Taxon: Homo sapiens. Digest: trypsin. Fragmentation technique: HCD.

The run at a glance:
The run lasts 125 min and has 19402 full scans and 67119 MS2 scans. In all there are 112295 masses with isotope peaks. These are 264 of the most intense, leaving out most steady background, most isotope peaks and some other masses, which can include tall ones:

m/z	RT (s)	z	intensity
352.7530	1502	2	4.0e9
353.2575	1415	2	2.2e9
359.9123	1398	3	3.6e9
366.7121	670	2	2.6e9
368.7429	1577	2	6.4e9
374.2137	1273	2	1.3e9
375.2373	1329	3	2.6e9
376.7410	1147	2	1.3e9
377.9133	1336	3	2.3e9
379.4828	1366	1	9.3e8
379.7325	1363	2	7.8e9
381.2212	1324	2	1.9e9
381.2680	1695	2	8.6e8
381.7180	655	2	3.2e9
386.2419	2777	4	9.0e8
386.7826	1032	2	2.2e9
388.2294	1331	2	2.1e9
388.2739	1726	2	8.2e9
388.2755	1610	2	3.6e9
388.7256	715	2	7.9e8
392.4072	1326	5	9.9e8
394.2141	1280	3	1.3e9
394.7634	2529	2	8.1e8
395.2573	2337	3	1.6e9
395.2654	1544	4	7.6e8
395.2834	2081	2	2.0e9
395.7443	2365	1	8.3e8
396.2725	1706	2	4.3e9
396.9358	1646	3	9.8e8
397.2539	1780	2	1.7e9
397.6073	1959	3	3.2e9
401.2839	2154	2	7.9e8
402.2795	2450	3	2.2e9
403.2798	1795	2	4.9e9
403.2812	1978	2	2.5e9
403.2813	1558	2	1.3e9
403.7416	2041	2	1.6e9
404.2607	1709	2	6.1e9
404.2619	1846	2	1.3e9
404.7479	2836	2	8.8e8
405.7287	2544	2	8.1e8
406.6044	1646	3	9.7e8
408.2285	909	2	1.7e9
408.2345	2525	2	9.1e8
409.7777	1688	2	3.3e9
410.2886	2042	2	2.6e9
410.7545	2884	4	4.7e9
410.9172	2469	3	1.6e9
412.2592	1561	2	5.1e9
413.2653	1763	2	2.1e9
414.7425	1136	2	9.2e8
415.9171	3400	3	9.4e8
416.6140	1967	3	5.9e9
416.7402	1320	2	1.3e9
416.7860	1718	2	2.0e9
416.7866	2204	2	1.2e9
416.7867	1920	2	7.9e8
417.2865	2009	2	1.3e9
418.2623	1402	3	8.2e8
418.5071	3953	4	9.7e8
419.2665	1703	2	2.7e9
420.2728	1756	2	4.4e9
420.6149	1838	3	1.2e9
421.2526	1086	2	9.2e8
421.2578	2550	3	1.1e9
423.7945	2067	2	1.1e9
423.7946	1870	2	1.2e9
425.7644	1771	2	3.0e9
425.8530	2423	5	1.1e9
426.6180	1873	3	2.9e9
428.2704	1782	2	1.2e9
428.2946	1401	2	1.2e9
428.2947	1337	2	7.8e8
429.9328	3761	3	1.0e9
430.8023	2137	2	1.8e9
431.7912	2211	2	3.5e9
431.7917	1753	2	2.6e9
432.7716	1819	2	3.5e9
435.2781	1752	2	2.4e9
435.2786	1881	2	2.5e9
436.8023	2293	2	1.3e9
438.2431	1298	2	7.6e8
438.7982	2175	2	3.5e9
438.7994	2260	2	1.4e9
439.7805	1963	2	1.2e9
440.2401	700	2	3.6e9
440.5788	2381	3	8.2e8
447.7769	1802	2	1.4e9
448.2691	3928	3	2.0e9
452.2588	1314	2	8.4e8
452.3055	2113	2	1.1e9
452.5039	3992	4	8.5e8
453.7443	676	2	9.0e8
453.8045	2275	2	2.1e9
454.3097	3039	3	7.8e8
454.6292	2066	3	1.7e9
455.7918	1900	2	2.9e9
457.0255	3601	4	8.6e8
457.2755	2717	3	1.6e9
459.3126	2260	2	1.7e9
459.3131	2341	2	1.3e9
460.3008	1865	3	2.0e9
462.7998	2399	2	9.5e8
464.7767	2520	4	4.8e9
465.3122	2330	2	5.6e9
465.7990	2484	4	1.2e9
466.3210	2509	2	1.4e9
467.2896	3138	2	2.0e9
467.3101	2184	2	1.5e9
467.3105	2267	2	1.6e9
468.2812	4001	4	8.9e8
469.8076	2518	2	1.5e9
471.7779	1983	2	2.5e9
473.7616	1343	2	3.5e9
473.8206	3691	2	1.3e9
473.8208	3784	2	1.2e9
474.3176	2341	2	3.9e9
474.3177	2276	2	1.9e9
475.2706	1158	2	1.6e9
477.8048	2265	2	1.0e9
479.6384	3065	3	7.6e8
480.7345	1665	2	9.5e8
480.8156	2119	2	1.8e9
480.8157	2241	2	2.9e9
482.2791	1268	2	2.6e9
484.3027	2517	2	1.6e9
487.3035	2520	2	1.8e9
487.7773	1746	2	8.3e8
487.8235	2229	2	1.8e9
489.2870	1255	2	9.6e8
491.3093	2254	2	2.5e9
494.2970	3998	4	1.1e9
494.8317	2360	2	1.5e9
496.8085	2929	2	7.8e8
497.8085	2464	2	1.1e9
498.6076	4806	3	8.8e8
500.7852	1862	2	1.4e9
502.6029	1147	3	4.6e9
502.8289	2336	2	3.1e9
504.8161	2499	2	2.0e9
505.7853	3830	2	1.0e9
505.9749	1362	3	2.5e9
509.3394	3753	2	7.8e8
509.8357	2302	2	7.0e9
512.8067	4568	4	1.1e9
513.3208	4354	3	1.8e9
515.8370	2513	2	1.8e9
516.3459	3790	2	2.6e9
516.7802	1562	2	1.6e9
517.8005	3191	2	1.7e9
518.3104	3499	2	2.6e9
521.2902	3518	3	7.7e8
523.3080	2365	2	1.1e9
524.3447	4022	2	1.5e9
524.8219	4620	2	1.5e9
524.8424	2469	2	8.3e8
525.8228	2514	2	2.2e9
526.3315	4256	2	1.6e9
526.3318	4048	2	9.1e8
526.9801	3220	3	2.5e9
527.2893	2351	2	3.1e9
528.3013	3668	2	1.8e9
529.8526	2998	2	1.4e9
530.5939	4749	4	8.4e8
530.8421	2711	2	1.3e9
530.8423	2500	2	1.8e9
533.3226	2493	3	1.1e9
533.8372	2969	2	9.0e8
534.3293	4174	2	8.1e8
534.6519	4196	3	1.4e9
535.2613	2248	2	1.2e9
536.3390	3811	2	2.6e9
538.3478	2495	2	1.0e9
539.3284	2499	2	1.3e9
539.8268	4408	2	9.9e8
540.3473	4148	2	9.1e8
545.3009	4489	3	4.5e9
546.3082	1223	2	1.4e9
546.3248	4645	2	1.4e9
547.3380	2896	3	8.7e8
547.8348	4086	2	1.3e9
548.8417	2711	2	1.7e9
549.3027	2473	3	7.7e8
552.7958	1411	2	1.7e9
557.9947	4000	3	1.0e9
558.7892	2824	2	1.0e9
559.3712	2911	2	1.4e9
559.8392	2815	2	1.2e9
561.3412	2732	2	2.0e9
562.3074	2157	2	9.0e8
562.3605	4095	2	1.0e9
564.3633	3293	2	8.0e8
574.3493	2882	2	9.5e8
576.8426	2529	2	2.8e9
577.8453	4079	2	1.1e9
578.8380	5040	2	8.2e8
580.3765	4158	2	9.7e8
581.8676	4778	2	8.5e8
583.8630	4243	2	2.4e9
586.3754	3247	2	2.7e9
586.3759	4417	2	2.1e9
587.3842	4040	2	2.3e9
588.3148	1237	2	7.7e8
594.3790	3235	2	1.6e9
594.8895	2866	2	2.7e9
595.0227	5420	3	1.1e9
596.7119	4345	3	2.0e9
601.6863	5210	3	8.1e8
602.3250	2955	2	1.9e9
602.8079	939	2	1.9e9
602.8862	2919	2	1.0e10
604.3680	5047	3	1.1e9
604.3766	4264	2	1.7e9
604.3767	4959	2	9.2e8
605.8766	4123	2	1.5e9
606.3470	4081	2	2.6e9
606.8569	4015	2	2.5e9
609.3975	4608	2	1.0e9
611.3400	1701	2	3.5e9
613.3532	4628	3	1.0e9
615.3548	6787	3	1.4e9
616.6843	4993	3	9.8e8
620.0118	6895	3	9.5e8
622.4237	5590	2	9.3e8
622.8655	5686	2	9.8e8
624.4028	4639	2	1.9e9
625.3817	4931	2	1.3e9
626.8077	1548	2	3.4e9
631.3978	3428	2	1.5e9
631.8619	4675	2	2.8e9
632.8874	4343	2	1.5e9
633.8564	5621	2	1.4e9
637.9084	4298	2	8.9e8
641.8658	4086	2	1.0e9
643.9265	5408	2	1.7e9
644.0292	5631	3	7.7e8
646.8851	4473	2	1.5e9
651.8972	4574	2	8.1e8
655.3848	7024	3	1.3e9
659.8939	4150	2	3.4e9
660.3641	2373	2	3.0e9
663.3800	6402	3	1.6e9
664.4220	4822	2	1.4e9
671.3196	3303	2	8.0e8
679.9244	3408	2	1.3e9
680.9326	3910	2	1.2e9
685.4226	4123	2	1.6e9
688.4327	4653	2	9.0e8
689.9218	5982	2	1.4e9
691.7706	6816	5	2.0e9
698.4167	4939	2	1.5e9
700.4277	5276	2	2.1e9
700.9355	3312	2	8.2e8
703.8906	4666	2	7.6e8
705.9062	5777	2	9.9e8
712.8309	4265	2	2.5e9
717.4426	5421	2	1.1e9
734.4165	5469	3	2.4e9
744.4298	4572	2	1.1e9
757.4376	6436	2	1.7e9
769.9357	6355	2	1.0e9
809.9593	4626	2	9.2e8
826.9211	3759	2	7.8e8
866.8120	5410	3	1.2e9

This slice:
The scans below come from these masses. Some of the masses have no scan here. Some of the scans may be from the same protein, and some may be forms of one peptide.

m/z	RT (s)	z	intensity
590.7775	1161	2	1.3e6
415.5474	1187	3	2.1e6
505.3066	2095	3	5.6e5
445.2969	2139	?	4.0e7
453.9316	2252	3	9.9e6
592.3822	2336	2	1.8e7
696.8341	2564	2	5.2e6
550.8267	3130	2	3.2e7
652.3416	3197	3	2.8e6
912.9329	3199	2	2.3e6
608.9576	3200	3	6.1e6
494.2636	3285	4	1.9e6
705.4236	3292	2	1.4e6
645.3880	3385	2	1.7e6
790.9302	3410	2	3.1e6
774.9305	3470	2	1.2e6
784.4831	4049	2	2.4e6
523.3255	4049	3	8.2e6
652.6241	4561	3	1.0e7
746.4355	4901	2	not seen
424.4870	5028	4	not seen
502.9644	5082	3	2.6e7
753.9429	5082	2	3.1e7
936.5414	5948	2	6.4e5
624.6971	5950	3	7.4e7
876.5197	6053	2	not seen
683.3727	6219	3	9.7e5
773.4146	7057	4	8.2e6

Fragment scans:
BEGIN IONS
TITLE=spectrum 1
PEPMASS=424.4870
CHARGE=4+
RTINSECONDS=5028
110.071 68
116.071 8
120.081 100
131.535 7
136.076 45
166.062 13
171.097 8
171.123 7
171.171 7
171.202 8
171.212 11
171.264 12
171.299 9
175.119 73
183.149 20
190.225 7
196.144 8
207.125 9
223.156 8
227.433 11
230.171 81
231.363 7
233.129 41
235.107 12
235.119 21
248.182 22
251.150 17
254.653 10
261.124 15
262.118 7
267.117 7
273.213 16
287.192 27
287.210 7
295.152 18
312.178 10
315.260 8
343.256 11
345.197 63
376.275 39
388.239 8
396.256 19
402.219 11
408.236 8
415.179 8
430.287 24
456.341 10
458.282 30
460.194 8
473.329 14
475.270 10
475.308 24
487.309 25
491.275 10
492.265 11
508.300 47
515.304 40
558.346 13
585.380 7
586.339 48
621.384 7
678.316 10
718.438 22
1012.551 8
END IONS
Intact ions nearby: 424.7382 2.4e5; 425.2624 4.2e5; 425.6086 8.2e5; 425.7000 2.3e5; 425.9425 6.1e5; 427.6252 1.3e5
Rank 1: [TMT6plex]-DLQPYMPIPHVR
Confidence: secure
Source protein: Inner nuclear membrane protein Man1 (LEMD3, Q9Y2U8)
Interpreted peaks: immonium H 110.071, immonium Y 136.076, y1 175.119, intact tag 230.171, y4(2+) 254.653, b1 345.197, a2 430.287, b2 458.282, y4-NH3 491.275, y4 508.300, a3 558.346, b3 586.339, y5 621.384, y6 718.438

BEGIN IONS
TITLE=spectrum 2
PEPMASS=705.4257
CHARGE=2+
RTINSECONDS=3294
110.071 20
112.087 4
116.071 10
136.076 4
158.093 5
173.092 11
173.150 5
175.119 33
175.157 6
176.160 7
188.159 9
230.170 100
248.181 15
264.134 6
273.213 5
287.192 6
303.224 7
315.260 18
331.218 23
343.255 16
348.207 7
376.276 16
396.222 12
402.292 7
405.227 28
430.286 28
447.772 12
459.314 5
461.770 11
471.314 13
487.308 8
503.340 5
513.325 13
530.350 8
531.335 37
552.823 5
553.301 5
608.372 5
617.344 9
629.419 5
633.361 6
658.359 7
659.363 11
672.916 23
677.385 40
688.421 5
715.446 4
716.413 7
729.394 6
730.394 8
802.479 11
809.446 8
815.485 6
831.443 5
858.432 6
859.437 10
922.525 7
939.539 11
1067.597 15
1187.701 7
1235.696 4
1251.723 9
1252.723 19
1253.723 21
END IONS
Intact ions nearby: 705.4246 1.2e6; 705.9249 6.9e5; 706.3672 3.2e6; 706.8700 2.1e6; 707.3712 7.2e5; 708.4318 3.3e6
Rank 1: [TMT6plex]-IQHSNIVTLR
Confidence: secure
Source protein: PAN2-PAN3 deadenylation complex subunit PAN3 (PAN3, Q58A45)
Interpreted peaks: immonium H 110.071, immonium R-NH3 112.087, y1-NH3 158.093, y1 175.119, intact tag 230.170, a1 315.260, b1 343.255, b5-H2O(2+) 396.222, b5(2+) 405.227, b6(2+) 461.770, b2 471.314, b8-H2O(2+) 552.823, b3 608.372, y6 715.446, y7 802.479, b5 809.446, b6 922.525, y8 939.539, y9 1067.597

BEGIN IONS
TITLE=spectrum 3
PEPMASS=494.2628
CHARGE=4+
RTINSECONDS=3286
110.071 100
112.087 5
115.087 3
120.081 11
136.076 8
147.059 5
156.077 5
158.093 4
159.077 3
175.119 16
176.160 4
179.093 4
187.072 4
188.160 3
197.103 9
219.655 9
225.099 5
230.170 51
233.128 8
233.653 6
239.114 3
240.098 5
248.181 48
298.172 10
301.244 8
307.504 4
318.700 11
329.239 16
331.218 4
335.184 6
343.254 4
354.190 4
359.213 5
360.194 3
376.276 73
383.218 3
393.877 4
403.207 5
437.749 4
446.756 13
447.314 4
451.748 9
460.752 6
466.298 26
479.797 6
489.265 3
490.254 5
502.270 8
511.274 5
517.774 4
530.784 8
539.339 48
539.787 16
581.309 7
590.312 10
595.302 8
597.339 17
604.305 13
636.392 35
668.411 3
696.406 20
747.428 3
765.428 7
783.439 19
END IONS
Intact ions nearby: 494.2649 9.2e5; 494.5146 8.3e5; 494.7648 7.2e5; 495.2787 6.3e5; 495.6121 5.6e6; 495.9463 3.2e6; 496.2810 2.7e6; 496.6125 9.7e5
Rank 1: [TMT6plex]-VHMVSHTGEMPYK[TMT6plex]
Confidence: secure
Source protein: Zinc finger and BTB domain-containing protein 48 (ZBTB48, P10074)
Interpreted peaks: immonium H 110.071, immonium Y 136.076, int(TG) 159.077, int(GE) 187.072, int(SH-CO) 197.103, int(SH) 225.099, intact tag 230.170, b2(2+) 233.653, int(HT) 239.114, a1 301.244, b6(3+) 307.504, y3(2+) 318.700, b1 329.239, b8(3+) 360.194, y1 376.276, b5-H2O(2+) 383.218, b9(3+) 403.207, b6-H2O(2+) 451.748, b6(2+) 460.752, b2 466.298, b7-H2O(2+) 502.270, b7(2+) 511.274, b8-H2O(2+) 530.784, y2 539.339, b8(2+) 539.787, b9-H2O(2+) 595.302, b3 597.339, b9(2+) 604.305, y3 636.392, a4 668.411, b4 696.406, b5-H2O 765.428, b5 783.439

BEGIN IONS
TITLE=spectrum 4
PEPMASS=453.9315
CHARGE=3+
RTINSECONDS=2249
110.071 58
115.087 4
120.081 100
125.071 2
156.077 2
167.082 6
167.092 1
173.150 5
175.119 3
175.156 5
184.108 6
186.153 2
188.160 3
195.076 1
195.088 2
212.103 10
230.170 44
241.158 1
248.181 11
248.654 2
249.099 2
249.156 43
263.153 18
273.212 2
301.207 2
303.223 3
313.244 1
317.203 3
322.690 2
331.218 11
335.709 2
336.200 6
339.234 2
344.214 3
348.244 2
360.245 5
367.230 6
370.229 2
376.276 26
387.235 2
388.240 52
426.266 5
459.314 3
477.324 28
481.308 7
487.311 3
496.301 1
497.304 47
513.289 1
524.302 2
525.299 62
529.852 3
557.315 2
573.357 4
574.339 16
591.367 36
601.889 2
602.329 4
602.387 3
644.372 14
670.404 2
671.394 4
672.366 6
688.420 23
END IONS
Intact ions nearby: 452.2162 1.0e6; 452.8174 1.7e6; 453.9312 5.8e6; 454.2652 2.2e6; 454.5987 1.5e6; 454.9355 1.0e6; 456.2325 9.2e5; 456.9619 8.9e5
Rank 1: [TMT6plex]-TGHFPNTK[TMT6plex]
Confidence: secure
Source protein: Transmembrane protein 223 (TMEM223, A0PJW6)
Interpreted peaks: immonium H 110.071, immonium F 120.081, int(GH-CO) 167.092, int(PN-CO) 184.108, int(GH) 195.088, int(PN) 212.103, intact tag 230.170, b3(2+) 263.153, a1 303.223, b1 331.218, y4-H2O(2+) 335.709, y4-NH3(2+) 336.200, a2 360.245, b2-H2O 370.229, y1 376.276, b2 388.240, y2-H2O 459.314, y2 477.324, a3 497.304, b3 525.299, y3-H2O 573.357, y3-NH3 574.339, y3 591.367, a4 644.372, y4-H2O 670.404, y4-NH3 671.394, b4 672.366, y4 688.420

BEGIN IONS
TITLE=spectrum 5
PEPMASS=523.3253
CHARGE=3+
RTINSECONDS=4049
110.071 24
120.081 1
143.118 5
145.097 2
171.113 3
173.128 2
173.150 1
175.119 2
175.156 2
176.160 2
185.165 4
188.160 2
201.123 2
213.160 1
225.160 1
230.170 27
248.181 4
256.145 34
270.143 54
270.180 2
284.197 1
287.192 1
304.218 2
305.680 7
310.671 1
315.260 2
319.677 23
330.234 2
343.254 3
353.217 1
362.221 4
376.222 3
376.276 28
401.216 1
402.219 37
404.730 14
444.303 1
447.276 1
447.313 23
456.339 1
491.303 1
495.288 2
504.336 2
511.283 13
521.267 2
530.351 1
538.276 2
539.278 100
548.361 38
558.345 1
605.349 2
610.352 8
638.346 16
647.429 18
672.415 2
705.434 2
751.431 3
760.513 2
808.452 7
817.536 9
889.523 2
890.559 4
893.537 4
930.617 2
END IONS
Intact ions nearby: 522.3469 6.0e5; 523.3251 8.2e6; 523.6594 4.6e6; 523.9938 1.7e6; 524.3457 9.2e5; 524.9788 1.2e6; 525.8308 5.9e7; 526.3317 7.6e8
Rank 1: [TMT6plex]-GDHVIGIVTAK[TMT6plex]
Confidence: secure
Source protein: Exosome complex component RRP40 (EXOSC3, Q9NQT5)
Interpreted peaks: immonium H 110.071, int(IG-CO) 143.118, int(IG) 171.113, int(VT-CO) 173.128, int(VI-CO) 185.165, int(VT) 201.123, int(VI) 213.160, intact tag 230.170, b3(2+) 270.143, int(VIG) 270.180, int(IGI) 284.197, b1 287.192, b4-H2O(2+) 310.671, b4(2+) 319.677, b5(2+) 376.222, y1 376.276, b2 402.219, b6(2+) 404.730, y2 447.313, a3 511.283, b3-H2O 521.267, y3-H2O 530.351, b3 539.278, y3 548.361, a4 610.352, b4 638.346, y4 647.429, b5 751.431, y5 760.513, b6 808.452, y6 817.536, y7 930.617

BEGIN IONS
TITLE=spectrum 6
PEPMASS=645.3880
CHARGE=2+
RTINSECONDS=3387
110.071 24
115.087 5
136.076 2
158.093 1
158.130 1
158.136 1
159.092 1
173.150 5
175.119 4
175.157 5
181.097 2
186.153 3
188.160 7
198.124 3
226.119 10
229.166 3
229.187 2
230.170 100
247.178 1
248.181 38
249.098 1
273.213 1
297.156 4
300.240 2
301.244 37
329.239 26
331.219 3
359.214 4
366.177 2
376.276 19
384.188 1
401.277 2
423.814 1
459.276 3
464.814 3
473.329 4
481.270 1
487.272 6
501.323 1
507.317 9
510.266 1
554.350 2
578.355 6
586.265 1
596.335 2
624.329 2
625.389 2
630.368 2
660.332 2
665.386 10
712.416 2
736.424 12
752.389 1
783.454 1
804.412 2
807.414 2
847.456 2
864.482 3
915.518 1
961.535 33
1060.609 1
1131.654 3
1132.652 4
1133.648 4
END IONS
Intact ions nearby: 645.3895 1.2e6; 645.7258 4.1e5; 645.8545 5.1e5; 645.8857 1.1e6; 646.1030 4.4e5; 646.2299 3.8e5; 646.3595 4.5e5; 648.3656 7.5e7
Rank 1: [TMT6plex]-VPQASAMK[TMT6plex]
Confidence: secure
Source protein: Adenosylhomocysteinase 3 (AHCYL2, Q96HN2)
Interpreted peaks: intact tag 230.170, int(PQA) 297.156, a1 301.244, b1 329.239, y1 376.276, int(PQAS) 384.188, y7(2+) 481.270, y2 507.317, b3 554.350, y3 578.355, int(PQASAM) 586.265, b4 625.389, y4 665.386, b5 712.416, y5 736.424, b6 783.454, y6-NH3 847.456, y6 864.482, y7 961.535

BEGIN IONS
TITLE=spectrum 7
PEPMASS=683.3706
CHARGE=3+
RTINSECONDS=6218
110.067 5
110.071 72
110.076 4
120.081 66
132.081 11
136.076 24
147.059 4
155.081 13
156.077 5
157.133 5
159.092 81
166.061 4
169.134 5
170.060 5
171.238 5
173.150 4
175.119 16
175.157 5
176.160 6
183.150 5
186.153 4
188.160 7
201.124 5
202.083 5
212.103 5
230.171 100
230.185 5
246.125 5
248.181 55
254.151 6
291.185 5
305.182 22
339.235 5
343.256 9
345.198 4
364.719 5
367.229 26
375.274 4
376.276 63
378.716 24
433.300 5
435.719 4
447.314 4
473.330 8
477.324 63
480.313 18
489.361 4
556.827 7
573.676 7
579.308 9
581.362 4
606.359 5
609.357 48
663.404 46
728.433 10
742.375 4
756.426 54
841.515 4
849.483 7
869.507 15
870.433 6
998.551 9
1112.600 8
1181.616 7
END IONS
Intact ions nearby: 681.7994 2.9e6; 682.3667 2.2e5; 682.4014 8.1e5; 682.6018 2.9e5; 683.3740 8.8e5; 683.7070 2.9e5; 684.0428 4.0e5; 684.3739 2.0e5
Rank 1: [TMT6plex]-HLEFIENSWWTK[TMT6plex]
Confidence: secure
Source protein: Lysosomal cobalamin transport escort protein LMBD1 (LMBRD1, Q9NUN5)
Interpreted peaks: immonium H 110.071, immonium F 120.081, immonium W 159.092, int(NS) 202.083, intact tag 230.171, b3(2+) 305.182, a1 339.235, b1 367.229, y1 376.276, b4(2+) 378.716, y2 477.324, b2 480.313, a3 581.362, b3 609.357, y3 663.404, a4 728.433, b4 756.426, a5 841.515, y4 849.483, b5 869.507, b6 998.551, b7 1112.600, b8-H2O 1181.616

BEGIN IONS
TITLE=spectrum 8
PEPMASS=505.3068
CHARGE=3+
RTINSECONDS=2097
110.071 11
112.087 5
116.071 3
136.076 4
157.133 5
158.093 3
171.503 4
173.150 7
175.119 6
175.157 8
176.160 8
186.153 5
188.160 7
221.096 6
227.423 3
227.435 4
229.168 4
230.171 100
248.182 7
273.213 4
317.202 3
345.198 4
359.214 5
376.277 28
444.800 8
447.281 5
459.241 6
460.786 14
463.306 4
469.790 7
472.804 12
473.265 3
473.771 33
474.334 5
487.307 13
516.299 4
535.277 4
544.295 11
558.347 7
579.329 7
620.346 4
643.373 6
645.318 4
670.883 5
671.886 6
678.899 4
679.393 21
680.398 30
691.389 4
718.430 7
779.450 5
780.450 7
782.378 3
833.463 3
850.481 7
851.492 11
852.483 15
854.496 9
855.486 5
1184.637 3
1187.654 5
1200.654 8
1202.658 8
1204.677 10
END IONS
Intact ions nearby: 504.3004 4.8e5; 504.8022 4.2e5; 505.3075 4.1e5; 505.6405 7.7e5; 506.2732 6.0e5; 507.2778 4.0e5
Rank 1: none found

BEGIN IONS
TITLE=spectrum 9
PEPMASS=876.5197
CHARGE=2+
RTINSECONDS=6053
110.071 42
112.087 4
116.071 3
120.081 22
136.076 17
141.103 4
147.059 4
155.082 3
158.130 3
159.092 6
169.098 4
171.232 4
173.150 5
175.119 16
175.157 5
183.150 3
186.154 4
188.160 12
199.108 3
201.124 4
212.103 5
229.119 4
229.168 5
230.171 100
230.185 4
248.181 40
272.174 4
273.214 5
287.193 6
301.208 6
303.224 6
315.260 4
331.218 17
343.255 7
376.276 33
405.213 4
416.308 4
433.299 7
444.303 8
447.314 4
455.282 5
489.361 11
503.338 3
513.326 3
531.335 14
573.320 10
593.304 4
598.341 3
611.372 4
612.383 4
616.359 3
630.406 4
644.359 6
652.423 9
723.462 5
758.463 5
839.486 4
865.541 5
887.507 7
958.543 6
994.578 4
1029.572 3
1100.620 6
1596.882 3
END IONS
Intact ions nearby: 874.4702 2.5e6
Rank 1: [TMT6plex]-TLSVQEAAAYLK[TMT6plex]
Confidence: secure
Source protein: Inner nuclear membrane protein Man1 (LEMD3, Q9Y2U8)
Interpreted peaks: immonium Y 136.076, intact tag 230.171, a1 303.224, b1 331.218, y1 376.276, a2 416.308, b2 444.303, y2 489.361, a3 503.338, b3-H2O 513.326, b3 531.335, b4 630.406, y3 652.423, y4 723.462, b5 758.463, y6 865.541, b6 887.507, b7 958.543, y7 994.578, b8 1029.572, b9 1100.620

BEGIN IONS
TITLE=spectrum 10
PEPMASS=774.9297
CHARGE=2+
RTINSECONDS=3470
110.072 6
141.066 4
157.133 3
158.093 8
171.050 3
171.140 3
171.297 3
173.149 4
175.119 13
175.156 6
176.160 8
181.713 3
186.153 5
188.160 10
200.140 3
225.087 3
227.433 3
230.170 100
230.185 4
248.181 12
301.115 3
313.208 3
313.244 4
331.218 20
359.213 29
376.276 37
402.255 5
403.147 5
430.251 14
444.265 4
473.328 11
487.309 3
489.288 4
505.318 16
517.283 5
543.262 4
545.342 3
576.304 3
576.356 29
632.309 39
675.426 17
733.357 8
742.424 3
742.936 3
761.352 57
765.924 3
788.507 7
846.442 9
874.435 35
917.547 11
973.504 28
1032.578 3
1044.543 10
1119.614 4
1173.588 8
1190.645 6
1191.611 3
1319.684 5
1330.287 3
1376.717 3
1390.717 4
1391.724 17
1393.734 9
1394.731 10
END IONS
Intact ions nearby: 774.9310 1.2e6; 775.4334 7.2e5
Rank 1: [TMT6plex]-EASDEIVAEK[TMT6plex]
Confidence: secure
Source protein: Protein WWC2 (WWC2, Q6AWC2)
Interpreted peaks: intact tag 230.170, a1 331.218, b1 359.213, y1 376.276, a2 402.255, int(ASDE) 403.147, b2 430.251, y2-H2O 487.309, a3 489.288, y2 505.318, b3 517.283, y3 576.356, b4 632.309, y4 675.426, a5 733.357, b5 761.352, p-H2O(2+) 765.924, y5 788.507, a6 846.442, b6 874.435, y6 917.547, b7 973.504, y7 1032.578, b8 1044.543, y8 1119.614, b9 1173.588, y9 1190.645

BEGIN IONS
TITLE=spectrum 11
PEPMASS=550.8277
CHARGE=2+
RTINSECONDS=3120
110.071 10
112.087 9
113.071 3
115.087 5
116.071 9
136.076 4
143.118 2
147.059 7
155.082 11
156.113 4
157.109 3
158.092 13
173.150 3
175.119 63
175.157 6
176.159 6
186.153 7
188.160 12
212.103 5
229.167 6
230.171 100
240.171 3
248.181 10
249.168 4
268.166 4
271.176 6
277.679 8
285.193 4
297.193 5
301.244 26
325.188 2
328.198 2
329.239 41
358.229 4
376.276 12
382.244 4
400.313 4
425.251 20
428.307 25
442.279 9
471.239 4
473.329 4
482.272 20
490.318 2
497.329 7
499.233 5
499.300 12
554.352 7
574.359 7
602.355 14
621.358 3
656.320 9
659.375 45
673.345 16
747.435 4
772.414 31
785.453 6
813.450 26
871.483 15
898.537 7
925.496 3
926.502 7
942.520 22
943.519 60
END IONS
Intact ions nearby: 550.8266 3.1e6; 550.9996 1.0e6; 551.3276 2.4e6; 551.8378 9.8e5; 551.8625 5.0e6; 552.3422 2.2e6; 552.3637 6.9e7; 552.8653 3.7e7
Rank 1: [+229.1629]-VVC[+71.0371]GPGLR
Confidence: probable
Source protein: Exosome complex component RRP40 (EXOSC3, Q9NQT5)
Interpreted peaks: immonium R-NH3 112.087, int(GP) 155.082, y1-H2O 157.109, y1-NH3 158.092, y1 175.119, int(GPG) 212.103, intact tag 230.171, int(PGL) 268.166, y2-NH3 271.176, a1 301.244, int(GPGL) 325.188, y3-NH3 328.198, b1 329.239, a2 400.313, y4-NH3 425.251, b2 428.307, y4 442.279, y5-NH3 482.272, y5 499.300, a3 574.359, b3 602.355, y6-NH3 656.320, b4 659.375, y6 673.345, y7 772.414, a6 785.453, b6 813.450

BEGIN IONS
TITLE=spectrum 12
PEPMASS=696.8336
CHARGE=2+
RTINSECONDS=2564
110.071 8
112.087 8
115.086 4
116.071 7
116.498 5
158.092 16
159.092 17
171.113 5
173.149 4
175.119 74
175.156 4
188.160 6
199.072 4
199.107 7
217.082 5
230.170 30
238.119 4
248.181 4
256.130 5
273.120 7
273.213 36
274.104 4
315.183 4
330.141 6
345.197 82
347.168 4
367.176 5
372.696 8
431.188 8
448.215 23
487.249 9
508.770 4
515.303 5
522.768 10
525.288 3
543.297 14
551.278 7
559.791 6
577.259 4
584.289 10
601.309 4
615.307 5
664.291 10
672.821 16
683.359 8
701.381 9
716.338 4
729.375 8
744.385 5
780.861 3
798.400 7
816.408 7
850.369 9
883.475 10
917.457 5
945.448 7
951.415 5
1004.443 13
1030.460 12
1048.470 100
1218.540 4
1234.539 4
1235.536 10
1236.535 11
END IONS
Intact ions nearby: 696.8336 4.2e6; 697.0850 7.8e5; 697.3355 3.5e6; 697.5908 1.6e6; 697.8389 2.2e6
Rank 1: [TMT6plex]-DPTWSETGDR
Confidence: secure
Source protein: PAN2-PAN3 deadenylation complex subunit PAN3 (PAN3, Q58A45)
Interpreted peaks: immonium R-NH3 112.087, y1-NH3 158.092, immonium W 159.092, int(PT-CO) 171.113, y1 175.119, int(SE-H2O) 199.072, int(PT) 199.107, int(SE) 217.082, intact tag 230.170, y2-NH3 273.120, int(TGD) 274.104, y3-NH3 330.141, b1 345.197, y3 347.168, y4-NH3 431.188, y4 448.215, a3 515.303, b3-H2O 525.288, b3 543.297, y5 577.259, y6 664.291, a4 701.381, b4 729.375, b5-H2O 798.400, b5 816.408, y7 850.369, a6 917.457, b6 945.448, y8 951.415, y9-H2O 1030.460, y9 1048.470, b9 1218.540
Likely interfering peptide: [TMT6plex]-RQDDATGAGQDSENEVSLVSGHQR (4+), giving y5 584.289, y6 683.359, b4 744.385, y8 883.475

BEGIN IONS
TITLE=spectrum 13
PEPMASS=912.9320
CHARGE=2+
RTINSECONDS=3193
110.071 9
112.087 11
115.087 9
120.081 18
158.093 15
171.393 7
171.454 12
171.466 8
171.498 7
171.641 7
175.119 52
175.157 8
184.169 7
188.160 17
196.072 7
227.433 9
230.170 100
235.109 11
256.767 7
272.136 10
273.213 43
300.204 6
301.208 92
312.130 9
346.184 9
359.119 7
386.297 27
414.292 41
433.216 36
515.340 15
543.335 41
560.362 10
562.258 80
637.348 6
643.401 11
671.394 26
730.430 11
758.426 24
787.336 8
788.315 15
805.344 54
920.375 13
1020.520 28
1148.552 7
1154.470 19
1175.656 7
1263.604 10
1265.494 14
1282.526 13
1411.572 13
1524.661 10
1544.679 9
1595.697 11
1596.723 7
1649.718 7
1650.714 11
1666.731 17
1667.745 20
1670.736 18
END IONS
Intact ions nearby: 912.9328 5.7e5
Rank 1: [TMT6plex]-AIEQSFDQDESGNR
Confidence: secure
Source protein: Syntaxin-2 (STX2, P32856)
Interpreted peaks: immonium R-NH3 112.087, immonium F 120.081, y1-NH3 158.093, y1 175.119, intact tag 230.170, int(SF) 235.109, y2-NH3 272.136, a1 273.213, b1 301.208, y3 346.184, int(DQD) 359.119, a2 386.297, b2 414.292, y4 433.216, a3 515.340, b3 543.335, y5 562.258, a4 643.401, b4 671.394, a5 730.430, b5 758.426, y7-H2O 787.336, y7-NH3 788.315, y7 805.344, y8 920.375, b7 1020.520, y10 1154.470, b9 1263.604, y11-NH3 1265.494, y11 1282.526, y12 1411.572, y13 1524.661

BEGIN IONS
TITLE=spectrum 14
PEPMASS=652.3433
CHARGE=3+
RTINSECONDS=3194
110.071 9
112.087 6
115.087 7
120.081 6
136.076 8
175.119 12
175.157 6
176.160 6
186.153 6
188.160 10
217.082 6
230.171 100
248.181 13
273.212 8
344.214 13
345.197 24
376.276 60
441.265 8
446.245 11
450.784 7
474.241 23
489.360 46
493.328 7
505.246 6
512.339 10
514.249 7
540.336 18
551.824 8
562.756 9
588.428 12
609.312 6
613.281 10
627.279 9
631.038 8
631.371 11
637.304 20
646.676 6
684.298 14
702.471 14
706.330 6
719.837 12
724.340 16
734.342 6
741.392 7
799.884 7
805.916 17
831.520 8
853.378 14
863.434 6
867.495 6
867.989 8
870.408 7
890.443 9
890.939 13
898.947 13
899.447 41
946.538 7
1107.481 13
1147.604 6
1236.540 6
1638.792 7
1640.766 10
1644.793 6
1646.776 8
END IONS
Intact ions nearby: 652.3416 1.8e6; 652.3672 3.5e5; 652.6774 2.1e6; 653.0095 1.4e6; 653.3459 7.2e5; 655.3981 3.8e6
Rank 1: [TMT6plex]-DEYSERDENVLK[TMT6plex]
Confidence: secure
Source protein: Zinc finger protein Aiolos (IKZF3, Q9UKT9)
Interpreted peaks: immonium R-NH3 112.087, immonium Y 136.076, int(SE) 217.082, intact tag 230.171, b1 345.197, y1 376.276, a2 446.245, b2 474.241, y2 489.360, b6(2+) 505.246, y7(2+) 551.824, b7(2+) 562.756, y3 588.428, a3 609.312, b8(2+) 627.279, b3 637.304, b9(2+) 684.298, y4 702.471, b4-H2O 706.330, b4 724.340, y10(2+) 741.392, y11(2+) 805.916, y5 831.520, b5 853.378, y6 946.538, b7-NH3 1107.481

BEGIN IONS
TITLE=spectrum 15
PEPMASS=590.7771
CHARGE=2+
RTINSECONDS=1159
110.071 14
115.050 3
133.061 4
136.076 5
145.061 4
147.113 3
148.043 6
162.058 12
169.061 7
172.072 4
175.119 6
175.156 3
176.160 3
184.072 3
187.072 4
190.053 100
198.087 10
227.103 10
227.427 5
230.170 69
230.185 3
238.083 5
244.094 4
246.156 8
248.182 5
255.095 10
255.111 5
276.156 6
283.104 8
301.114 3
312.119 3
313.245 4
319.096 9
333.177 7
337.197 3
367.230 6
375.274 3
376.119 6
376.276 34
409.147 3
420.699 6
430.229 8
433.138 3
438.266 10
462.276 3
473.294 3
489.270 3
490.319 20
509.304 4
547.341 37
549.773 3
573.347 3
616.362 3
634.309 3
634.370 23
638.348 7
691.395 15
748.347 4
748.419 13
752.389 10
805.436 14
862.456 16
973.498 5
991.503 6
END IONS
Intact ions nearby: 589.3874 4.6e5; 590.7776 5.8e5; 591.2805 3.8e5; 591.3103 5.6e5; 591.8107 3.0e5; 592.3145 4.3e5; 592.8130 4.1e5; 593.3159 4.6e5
Rank 1: [Acetyl]-M[Oxidation]EGGGGSGNK[TMT6plex]
Confidence: secure
Source protein: Mitochondrial import inner membrane translocase subunit Tim23 (TIMM23, O14925)
Interpreted peaks: int(GG) 115.050, int(GS) 145.061, a1 162.058, int(EG-H2O) 169.061, int(GN) 172.072, int(EG) 187.072, b1 190.053, intact tag 230.170, int(EGG) 244.094, b2-CH4SO 255.095, int(EGGG) 301.114, b3-CH4SO 312.119, b2 319.096, y5-H2O(2+) 337.197, b3 376.119, y1 376.276, b4 433.138, y2-NH3 473.294, y2 490.319, y3 547.341, y4-H2O 616.362, y4 634.370, y5 691.395, y6 748.419, y7 805.436, y8 862.456, y9-H2O 973.498, y9 991.503

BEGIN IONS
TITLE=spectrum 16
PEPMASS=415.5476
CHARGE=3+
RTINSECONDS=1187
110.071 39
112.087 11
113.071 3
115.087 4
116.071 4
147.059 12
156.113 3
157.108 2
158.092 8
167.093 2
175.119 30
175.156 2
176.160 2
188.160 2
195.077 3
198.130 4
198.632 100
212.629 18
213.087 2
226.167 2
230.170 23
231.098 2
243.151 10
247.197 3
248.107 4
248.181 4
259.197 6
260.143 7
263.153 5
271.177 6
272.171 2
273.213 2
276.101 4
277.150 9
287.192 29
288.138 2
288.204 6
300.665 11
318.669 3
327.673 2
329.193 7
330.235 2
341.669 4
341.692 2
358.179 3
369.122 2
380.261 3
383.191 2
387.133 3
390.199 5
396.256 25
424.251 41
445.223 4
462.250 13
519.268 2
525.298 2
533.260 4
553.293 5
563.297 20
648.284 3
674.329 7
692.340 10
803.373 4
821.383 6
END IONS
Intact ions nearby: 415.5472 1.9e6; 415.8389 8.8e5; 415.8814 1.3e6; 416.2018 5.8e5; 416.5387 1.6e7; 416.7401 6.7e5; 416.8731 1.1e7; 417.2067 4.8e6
Rank 1: [+229.1629]-GHEETC[+71.0371]IR
Confidence: probable
Source protein: Cerebellar degeneration-related protein 2 (CDR2, Q01850)
Interpreted peaks: immonium H 110.071, immonium R-NH3 112.087, y1-H2O 157.108, y1-NH3 158.092, y1 175.119, b2(2+) 212.629, int(ET-H2O) 213.087, intact tag 230.170, int(ET) 231.098, int(TC[+71.0371]-CO) 248.107, a1 259.197, int(C[+71.0371]I-CO) 260.143, y2-NH3 271.177, int(TC[+71.0371]) 276.101, b3(2+) 277.150, b1 287.192, int(C[+71.0371]I) 288.138, y2 288.204, b4(2+) 341.669, b5-H2O(2+) 383.191, a2 396.256, b2 424.251, y3-NH3 445.223, y3 462.250, a3 525.298, b3 553.293, y4 563.297, y5-H2O 674.329, y5 692.340, y6-H2O 803.373, y6 821.383

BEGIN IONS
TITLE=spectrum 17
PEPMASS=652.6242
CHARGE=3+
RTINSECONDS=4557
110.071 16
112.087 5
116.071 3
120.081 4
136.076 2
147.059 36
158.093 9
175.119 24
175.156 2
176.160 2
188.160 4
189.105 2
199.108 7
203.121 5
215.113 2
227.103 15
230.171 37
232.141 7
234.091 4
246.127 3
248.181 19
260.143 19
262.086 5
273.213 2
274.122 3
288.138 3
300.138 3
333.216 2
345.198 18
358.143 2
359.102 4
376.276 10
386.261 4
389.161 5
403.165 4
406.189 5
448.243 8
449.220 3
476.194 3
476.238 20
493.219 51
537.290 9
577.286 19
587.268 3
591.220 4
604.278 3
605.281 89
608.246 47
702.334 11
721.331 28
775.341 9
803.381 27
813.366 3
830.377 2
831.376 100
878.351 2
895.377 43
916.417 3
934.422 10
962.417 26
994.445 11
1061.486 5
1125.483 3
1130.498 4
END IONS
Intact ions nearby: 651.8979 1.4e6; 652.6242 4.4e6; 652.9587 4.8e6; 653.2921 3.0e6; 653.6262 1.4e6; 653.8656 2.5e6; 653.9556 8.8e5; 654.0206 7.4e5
Rank 1: [+229.1629]-DMEPEMVC[+71.0371]IDSC[+71.0371]GR
Confidence: probable
Source protein: Exosome complex component RRP40 (EXOSC3, Q9NQT5)
Interpreted peaks: immonium R-NH3 112.087, y1-NH3 158.093, y1 175.119, int(EP-CO) 199.108, y2-NH3 215.113, int(EP) 227.103, intact tag 230.171, y2 232.141, int(SC[+71.0371]-CO) 234.091, int(VC[+71.0371]-CO) 246.127, int(C[+71.0371]I-CO) 260.143, int(SC[+71.0371]) 262.086, int(VC[+71.0371]) 274.122, int(C[+71.0371]I) 288.138, b1 345.198, int(MEP) 358.143, y3-NH3 389.161, int(C[+71.0371]ID) 403.165, y3 406.189, a2 448.243, y4-NH3 476.194, b2 476.238, y4 493.219, a3 577.286, b3-H2O 587.268, y5-NH3 591.220, b3 605.281, y5 608.246, b4 702.334, y6 721.331, a5 803.381, b5-H2O 813.366, b5 831.376, y7-NH3 878.351, y7 895.377, a6 934.422, b6 962.417, y8 994.445, b7 1061.486, y9 1125.483

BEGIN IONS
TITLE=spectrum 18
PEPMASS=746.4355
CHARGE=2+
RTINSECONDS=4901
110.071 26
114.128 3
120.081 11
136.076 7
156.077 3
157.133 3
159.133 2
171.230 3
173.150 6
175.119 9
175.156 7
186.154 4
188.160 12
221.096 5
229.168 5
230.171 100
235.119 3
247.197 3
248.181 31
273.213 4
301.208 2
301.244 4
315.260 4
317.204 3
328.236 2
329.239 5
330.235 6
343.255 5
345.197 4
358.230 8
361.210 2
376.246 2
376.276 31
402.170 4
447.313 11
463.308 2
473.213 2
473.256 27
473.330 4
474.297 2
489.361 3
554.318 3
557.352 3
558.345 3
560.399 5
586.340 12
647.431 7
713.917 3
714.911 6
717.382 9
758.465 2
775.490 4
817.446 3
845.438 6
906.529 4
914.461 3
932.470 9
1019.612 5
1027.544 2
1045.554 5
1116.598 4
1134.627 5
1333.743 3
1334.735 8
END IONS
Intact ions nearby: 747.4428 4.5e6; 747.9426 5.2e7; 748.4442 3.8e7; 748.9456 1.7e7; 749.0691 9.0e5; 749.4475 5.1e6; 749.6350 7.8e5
Rank 1: [TMT6plex]-QDLMQSLAK[TMT6plex]
Confidence: secure
Source protein: Protein WWC2 (WWC2, Q6AWC2)
Interpreted peaks: intact tag 230.171, a1 330.235, b1 358.230, y1 376.276, y2 447.313, b2 473.256, a3 558.345, y3 560.399, b3 586.340, y4 647.431, b4 717.382, y5-NH3 758.465, y5 775.490, a5 817.446, b5 845.438, y6 906.529, b6-H2O 914.461, b6 932.470, y7 1019.612, b7-H2O 1027.544, b7 1045.554, b8 1116.598, y8 1134.627

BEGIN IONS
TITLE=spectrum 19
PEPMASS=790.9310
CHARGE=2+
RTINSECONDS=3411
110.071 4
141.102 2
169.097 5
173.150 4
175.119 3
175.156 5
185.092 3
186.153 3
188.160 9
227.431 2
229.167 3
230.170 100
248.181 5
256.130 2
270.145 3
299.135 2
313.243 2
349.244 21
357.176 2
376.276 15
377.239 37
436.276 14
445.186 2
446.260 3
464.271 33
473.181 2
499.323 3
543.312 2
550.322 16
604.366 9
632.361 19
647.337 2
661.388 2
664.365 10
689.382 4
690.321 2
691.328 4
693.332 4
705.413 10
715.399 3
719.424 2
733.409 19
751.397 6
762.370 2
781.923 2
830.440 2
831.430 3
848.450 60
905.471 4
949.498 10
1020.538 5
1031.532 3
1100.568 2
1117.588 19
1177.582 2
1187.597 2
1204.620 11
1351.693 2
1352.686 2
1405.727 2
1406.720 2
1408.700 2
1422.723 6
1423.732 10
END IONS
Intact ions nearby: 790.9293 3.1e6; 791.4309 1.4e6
Rank 1: [+229.1629]-FSPATPSNC[+71.0371]K[+229.1629]
Confidence: probable
Source protein: Meiosis-specific with OB domain-containing protein (MEIOB, Q8N635)
Interpreted peaks: int(PA-CO) 141.102, int(PA) 169.097, int(SP) 185.092, intact tag 230.170, int(SPA) 256.130, int(PAT) 270.145, int(PSN) 299.135, a1 349.244, int(SPAT) 357.176, y1 376.276, b1 377.239, a2 436.276, b2-H2O 446.260, b2 464.271, int(PSNC[+71.0371]) 473.181, b3-H2O 543.312, y2 550.322, a4 604.366, b4 632.361, y3-NH3 647.337, y3 664.365, a5 705.413, b5-H2O 715.399, b5 733.409, y4 751.397, p-H2O(2+) 781.923, y5-H2O 830.440, y5-NH3 831.430, y5 848.450, y6 949.498, y7 1020.538, b8 1031.532, y8-NH3 1100.568, y8 1117.588, y9-NH3 1187.597, y9 1204.620

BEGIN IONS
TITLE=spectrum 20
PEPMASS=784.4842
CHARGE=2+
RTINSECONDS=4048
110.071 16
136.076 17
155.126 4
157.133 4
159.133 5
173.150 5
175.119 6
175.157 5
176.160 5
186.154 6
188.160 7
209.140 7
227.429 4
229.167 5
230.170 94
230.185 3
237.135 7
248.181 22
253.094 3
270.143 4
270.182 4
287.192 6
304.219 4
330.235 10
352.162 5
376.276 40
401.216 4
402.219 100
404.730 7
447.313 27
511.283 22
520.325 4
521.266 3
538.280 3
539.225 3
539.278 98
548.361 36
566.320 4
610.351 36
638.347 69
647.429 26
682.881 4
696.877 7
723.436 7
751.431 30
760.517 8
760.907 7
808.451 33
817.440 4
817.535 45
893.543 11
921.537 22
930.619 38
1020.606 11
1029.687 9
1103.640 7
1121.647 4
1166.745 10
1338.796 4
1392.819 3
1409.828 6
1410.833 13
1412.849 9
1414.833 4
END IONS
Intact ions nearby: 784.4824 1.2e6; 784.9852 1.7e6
Same neutral mass as scan 5, at another charge and at about the same time. Recurring here: that scan's b6(2+), y1, y2, y3, y4, y5, y6 and y7.
Rank 1: [TMT6plex]-GDHVIGIVTAK[TMT6plex]
Confidence: secure
Source protein: Exosome complex component RRP40 (EXOSC3, Q9NQT5)
Interpreted peaks: immonium H 110.071, int(HV-CO) 209.140, intact tag 230.170, int(HV) 237.135, int(DH) 253.094, int(VIG) 270.182, b1 287.192, int(DHV) 352.162, y1 376.276, b2 402.219, b6(2+) 404.730, y2 447.313, a3 511.283, b3-H2O 521.266, b3 539.278, y3 548.361, a4 610.351, b4 638.347, y4 647.429, a5 723.436, b5 751.431, y5 760.517, b6 808.451, y6 817.535, a7 893.543, b7 921.537, y7 930.619, b8 1020.606, y8 1029.687, b9-H2O 1103.640, b9 1121.647, y9 1166.745

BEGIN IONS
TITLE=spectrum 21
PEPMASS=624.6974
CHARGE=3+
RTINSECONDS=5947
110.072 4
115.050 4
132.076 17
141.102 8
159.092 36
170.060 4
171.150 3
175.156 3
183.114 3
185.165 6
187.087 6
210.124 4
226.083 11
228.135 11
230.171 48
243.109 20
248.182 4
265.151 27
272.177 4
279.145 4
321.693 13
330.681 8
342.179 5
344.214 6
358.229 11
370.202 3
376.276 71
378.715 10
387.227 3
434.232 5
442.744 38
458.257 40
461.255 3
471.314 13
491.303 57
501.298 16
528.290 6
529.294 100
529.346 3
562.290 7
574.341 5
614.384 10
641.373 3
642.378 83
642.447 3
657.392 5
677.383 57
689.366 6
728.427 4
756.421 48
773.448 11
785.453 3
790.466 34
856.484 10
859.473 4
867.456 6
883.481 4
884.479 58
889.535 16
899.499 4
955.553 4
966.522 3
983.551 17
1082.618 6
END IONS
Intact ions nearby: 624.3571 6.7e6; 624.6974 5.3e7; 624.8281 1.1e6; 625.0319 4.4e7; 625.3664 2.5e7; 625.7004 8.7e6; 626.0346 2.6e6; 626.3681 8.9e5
Rank 1: [TMT6plex]-NNALNQVVLWDK[TMT6plex]
Confidence: secure
Source protein: Signal peptidase complex subunit 3 (SPCS3, P61009)
Interpreted peaks: immonium W 159.092, int(LN) 228.135, intact tag 230.171, int(NQ) 243.109, y3-NH3(2+) 330.681, int(NQV) 342.179, b1 344.214, y1 376.276, y4-NH3(2+) 387.227, b2 458.257, y2 491.303, a3 501.298, b3 529.294, a4 614.384, b4 642.378, y3 677.383, a5 728.427, b5 756.421, y4-NH3 773.448, y4 790.466, a6 856.484, b6-NH3 867.456, b6 884.479, y5 889.535, a7 955.553, b7-NH3 966.522, b7 983.551, b8 1082.618

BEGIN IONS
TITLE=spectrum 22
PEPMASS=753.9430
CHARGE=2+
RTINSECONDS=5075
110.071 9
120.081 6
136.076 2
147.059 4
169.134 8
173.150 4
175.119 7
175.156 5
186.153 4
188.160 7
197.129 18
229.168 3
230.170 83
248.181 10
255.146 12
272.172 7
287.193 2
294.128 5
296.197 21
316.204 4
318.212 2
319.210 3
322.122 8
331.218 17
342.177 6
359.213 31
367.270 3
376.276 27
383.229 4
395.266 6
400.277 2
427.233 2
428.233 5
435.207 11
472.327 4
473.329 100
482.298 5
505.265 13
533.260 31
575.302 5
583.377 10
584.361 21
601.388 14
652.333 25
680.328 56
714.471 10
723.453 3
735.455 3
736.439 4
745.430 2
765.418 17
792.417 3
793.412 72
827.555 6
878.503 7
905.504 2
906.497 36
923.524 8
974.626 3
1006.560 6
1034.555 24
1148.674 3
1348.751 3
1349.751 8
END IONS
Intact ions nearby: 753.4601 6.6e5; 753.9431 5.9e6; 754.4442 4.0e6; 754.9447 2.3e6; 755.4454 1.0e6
Rank 1: [+229.1629]-EC[+71.0371]FLIQPK[+229.1629]
Confidence: probable
Source protein: Protein CMSS1 (CMSS1, Q9BQ75)
Interpreted peaks: immonium F 120.081, intact tag 230.170, int(C[+71.0371]F-CO) 294.128, int(C[+71.0371]F) 322.122, a1 331.218, b1 359.213, y1 376.276, int(C[+71.0371]FL) 435.207, y2 473.329, a2 505.265, b2 533.260, y3-H2O 583.377, y3-NH3 584.361, y3 601.388, a3 652.333, b3 680.328, y4 714.471, p-NH3(2+) 745.430, a4 765.418, b4 793.412, y5 827.555, a5 878.503, b5 906.497, y6 974.626, a6 1006.560, b6 1034.555, y7 1148.674

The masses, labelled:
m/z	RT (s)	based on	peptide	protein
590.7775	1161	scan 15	[Acetyl]-M[Oxidation]EGGGGSGNK[TMT6plex]	TIMM23
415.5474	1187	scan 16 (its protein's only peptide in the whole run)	[+229.1629]-GHEETC[+71.0371]IR	CDR2 (rests on one peptide)
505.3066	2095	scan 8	no label	-
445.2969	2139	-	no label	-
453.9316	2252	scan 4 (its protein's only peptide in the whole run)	[TMT6plex]-TGHFPNTK[TMT6plex]	TMEM223 (rests on one peptide)
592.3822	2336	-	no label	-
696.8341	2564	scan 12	[TMT6plex]-DPTWSETGDR	PAN3
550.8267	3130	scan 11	[+229.1629]-VVC[+71.0371]GPGLR	EXOSC3
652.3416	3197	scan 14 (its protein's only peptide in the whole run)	[TMT6plex]-DEYSERDENVLK[TMT6plex]	IKZF3 (rests on one peptide)
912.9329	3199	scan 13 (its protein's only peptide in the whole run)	[TMT6plex]-AIEQSFDQDESGNR	STX2 (rests on one peptide)
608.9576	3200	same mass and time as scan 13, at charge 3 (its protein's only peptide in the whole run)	[TMT6plex]-AIEQSFDQDESGNR	STX2 (rests on one peptide)
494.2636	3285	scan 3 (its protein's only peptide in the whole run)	[TMT6plex]-VHMVSHTGEMPYK[TMT6plex]	ZBTB48 (rests on one peptide)
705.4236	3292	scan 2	[TMT6plex]-IQHSNIVTLR	PAN3
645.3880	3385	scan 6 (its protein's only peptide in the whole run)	[TMT6plex]-VPQASAMK[TMT6plex]	AHCYL2 (rests on one peptide)
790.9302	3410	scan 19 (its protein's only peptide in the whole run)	[+229.1629]-FSPATPSNC[+71.0371]K[+229.1629]	MEIOB (rests on one peptide)
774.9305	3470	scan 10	[TMT6plex]-EASDEIVAEK[TMT6plex]	WWC2
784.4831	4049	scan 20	[TMT6plex]-GDHVIGIVTAK[TMT6plex]	EXOSC3
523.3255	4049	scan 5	[TMT6plex]-GDHVIGIVTAK[TMT6plex]	EXOSC3
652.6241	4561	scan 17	[+229.1629]-DMEPEMVC[+71.0371]IDSC[+71.0371]GR	EXOSC3
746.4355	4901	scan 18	[TMT6plex]-QDLMQSLAK[TMT6plex]	WWC2
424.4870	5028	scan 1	[TMT6plex]-DLQPYMPIPHVR	LEMD3
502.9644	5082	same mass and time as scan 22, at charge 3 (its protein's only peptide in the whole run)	[+229.1629]-EC[+71.0371]FLIQPK[+229.1629]	CMSS1 (rests on one peptide)
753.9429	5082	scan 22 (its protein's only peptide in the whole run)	[+229.1629]-EC[+71.0371]FLIQPK[+229.1629]	CMSS1 (rests on one peptide)
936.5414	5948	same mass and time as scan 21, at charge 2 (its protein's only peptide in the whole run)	[TMT6plex]-NNALNQVVLWDK[TMT6plex]	SPCS3 (rests on one peptide)
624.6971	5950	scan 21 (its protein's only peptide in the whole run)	[TMT6plex]-NNALNQVVLWDK[TMT6plex]	SPCS3 (rests on one peptide)
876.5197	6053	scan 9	[TMT6plex]-TLSVQEAAAYLK[TMT6plex]	LEMD3
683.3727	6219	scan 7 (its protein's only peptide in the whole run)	[TMT6plex]-HLEFIENSWWTK[TMT6plex]	LMBRD1 (rests on one peptide)
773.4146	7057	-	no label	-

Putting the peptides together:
- Scans 1 and 9: 2 peptides of Inner nuclear membrane protein Man1 (LEMD3, Q9Y2U8). These scans cover residues 554-565 and 689-700 of its 911 residues.
- Scans 2 and 12: 2 peptides of PAN2-PAN3 deadenylation complex subunit PAN3 (PAN3, Q58A45). These scans cover residues 543-552 and 799-808 of its 887 residues.
- Scans 5, 11, 17 and 20: 3 peptides of Exosome complex component RRP40 (EXOSC3, Q9NQT5). These scans cover residues 65-72, 114-124 and 173-186 of its 275 residues.
- Scans 10 and 18: 2 peptides of Protein WWC2 (WWC2, Q6AWC2). These scans cover residues 240-248 and 901-910 of its 1192 residues.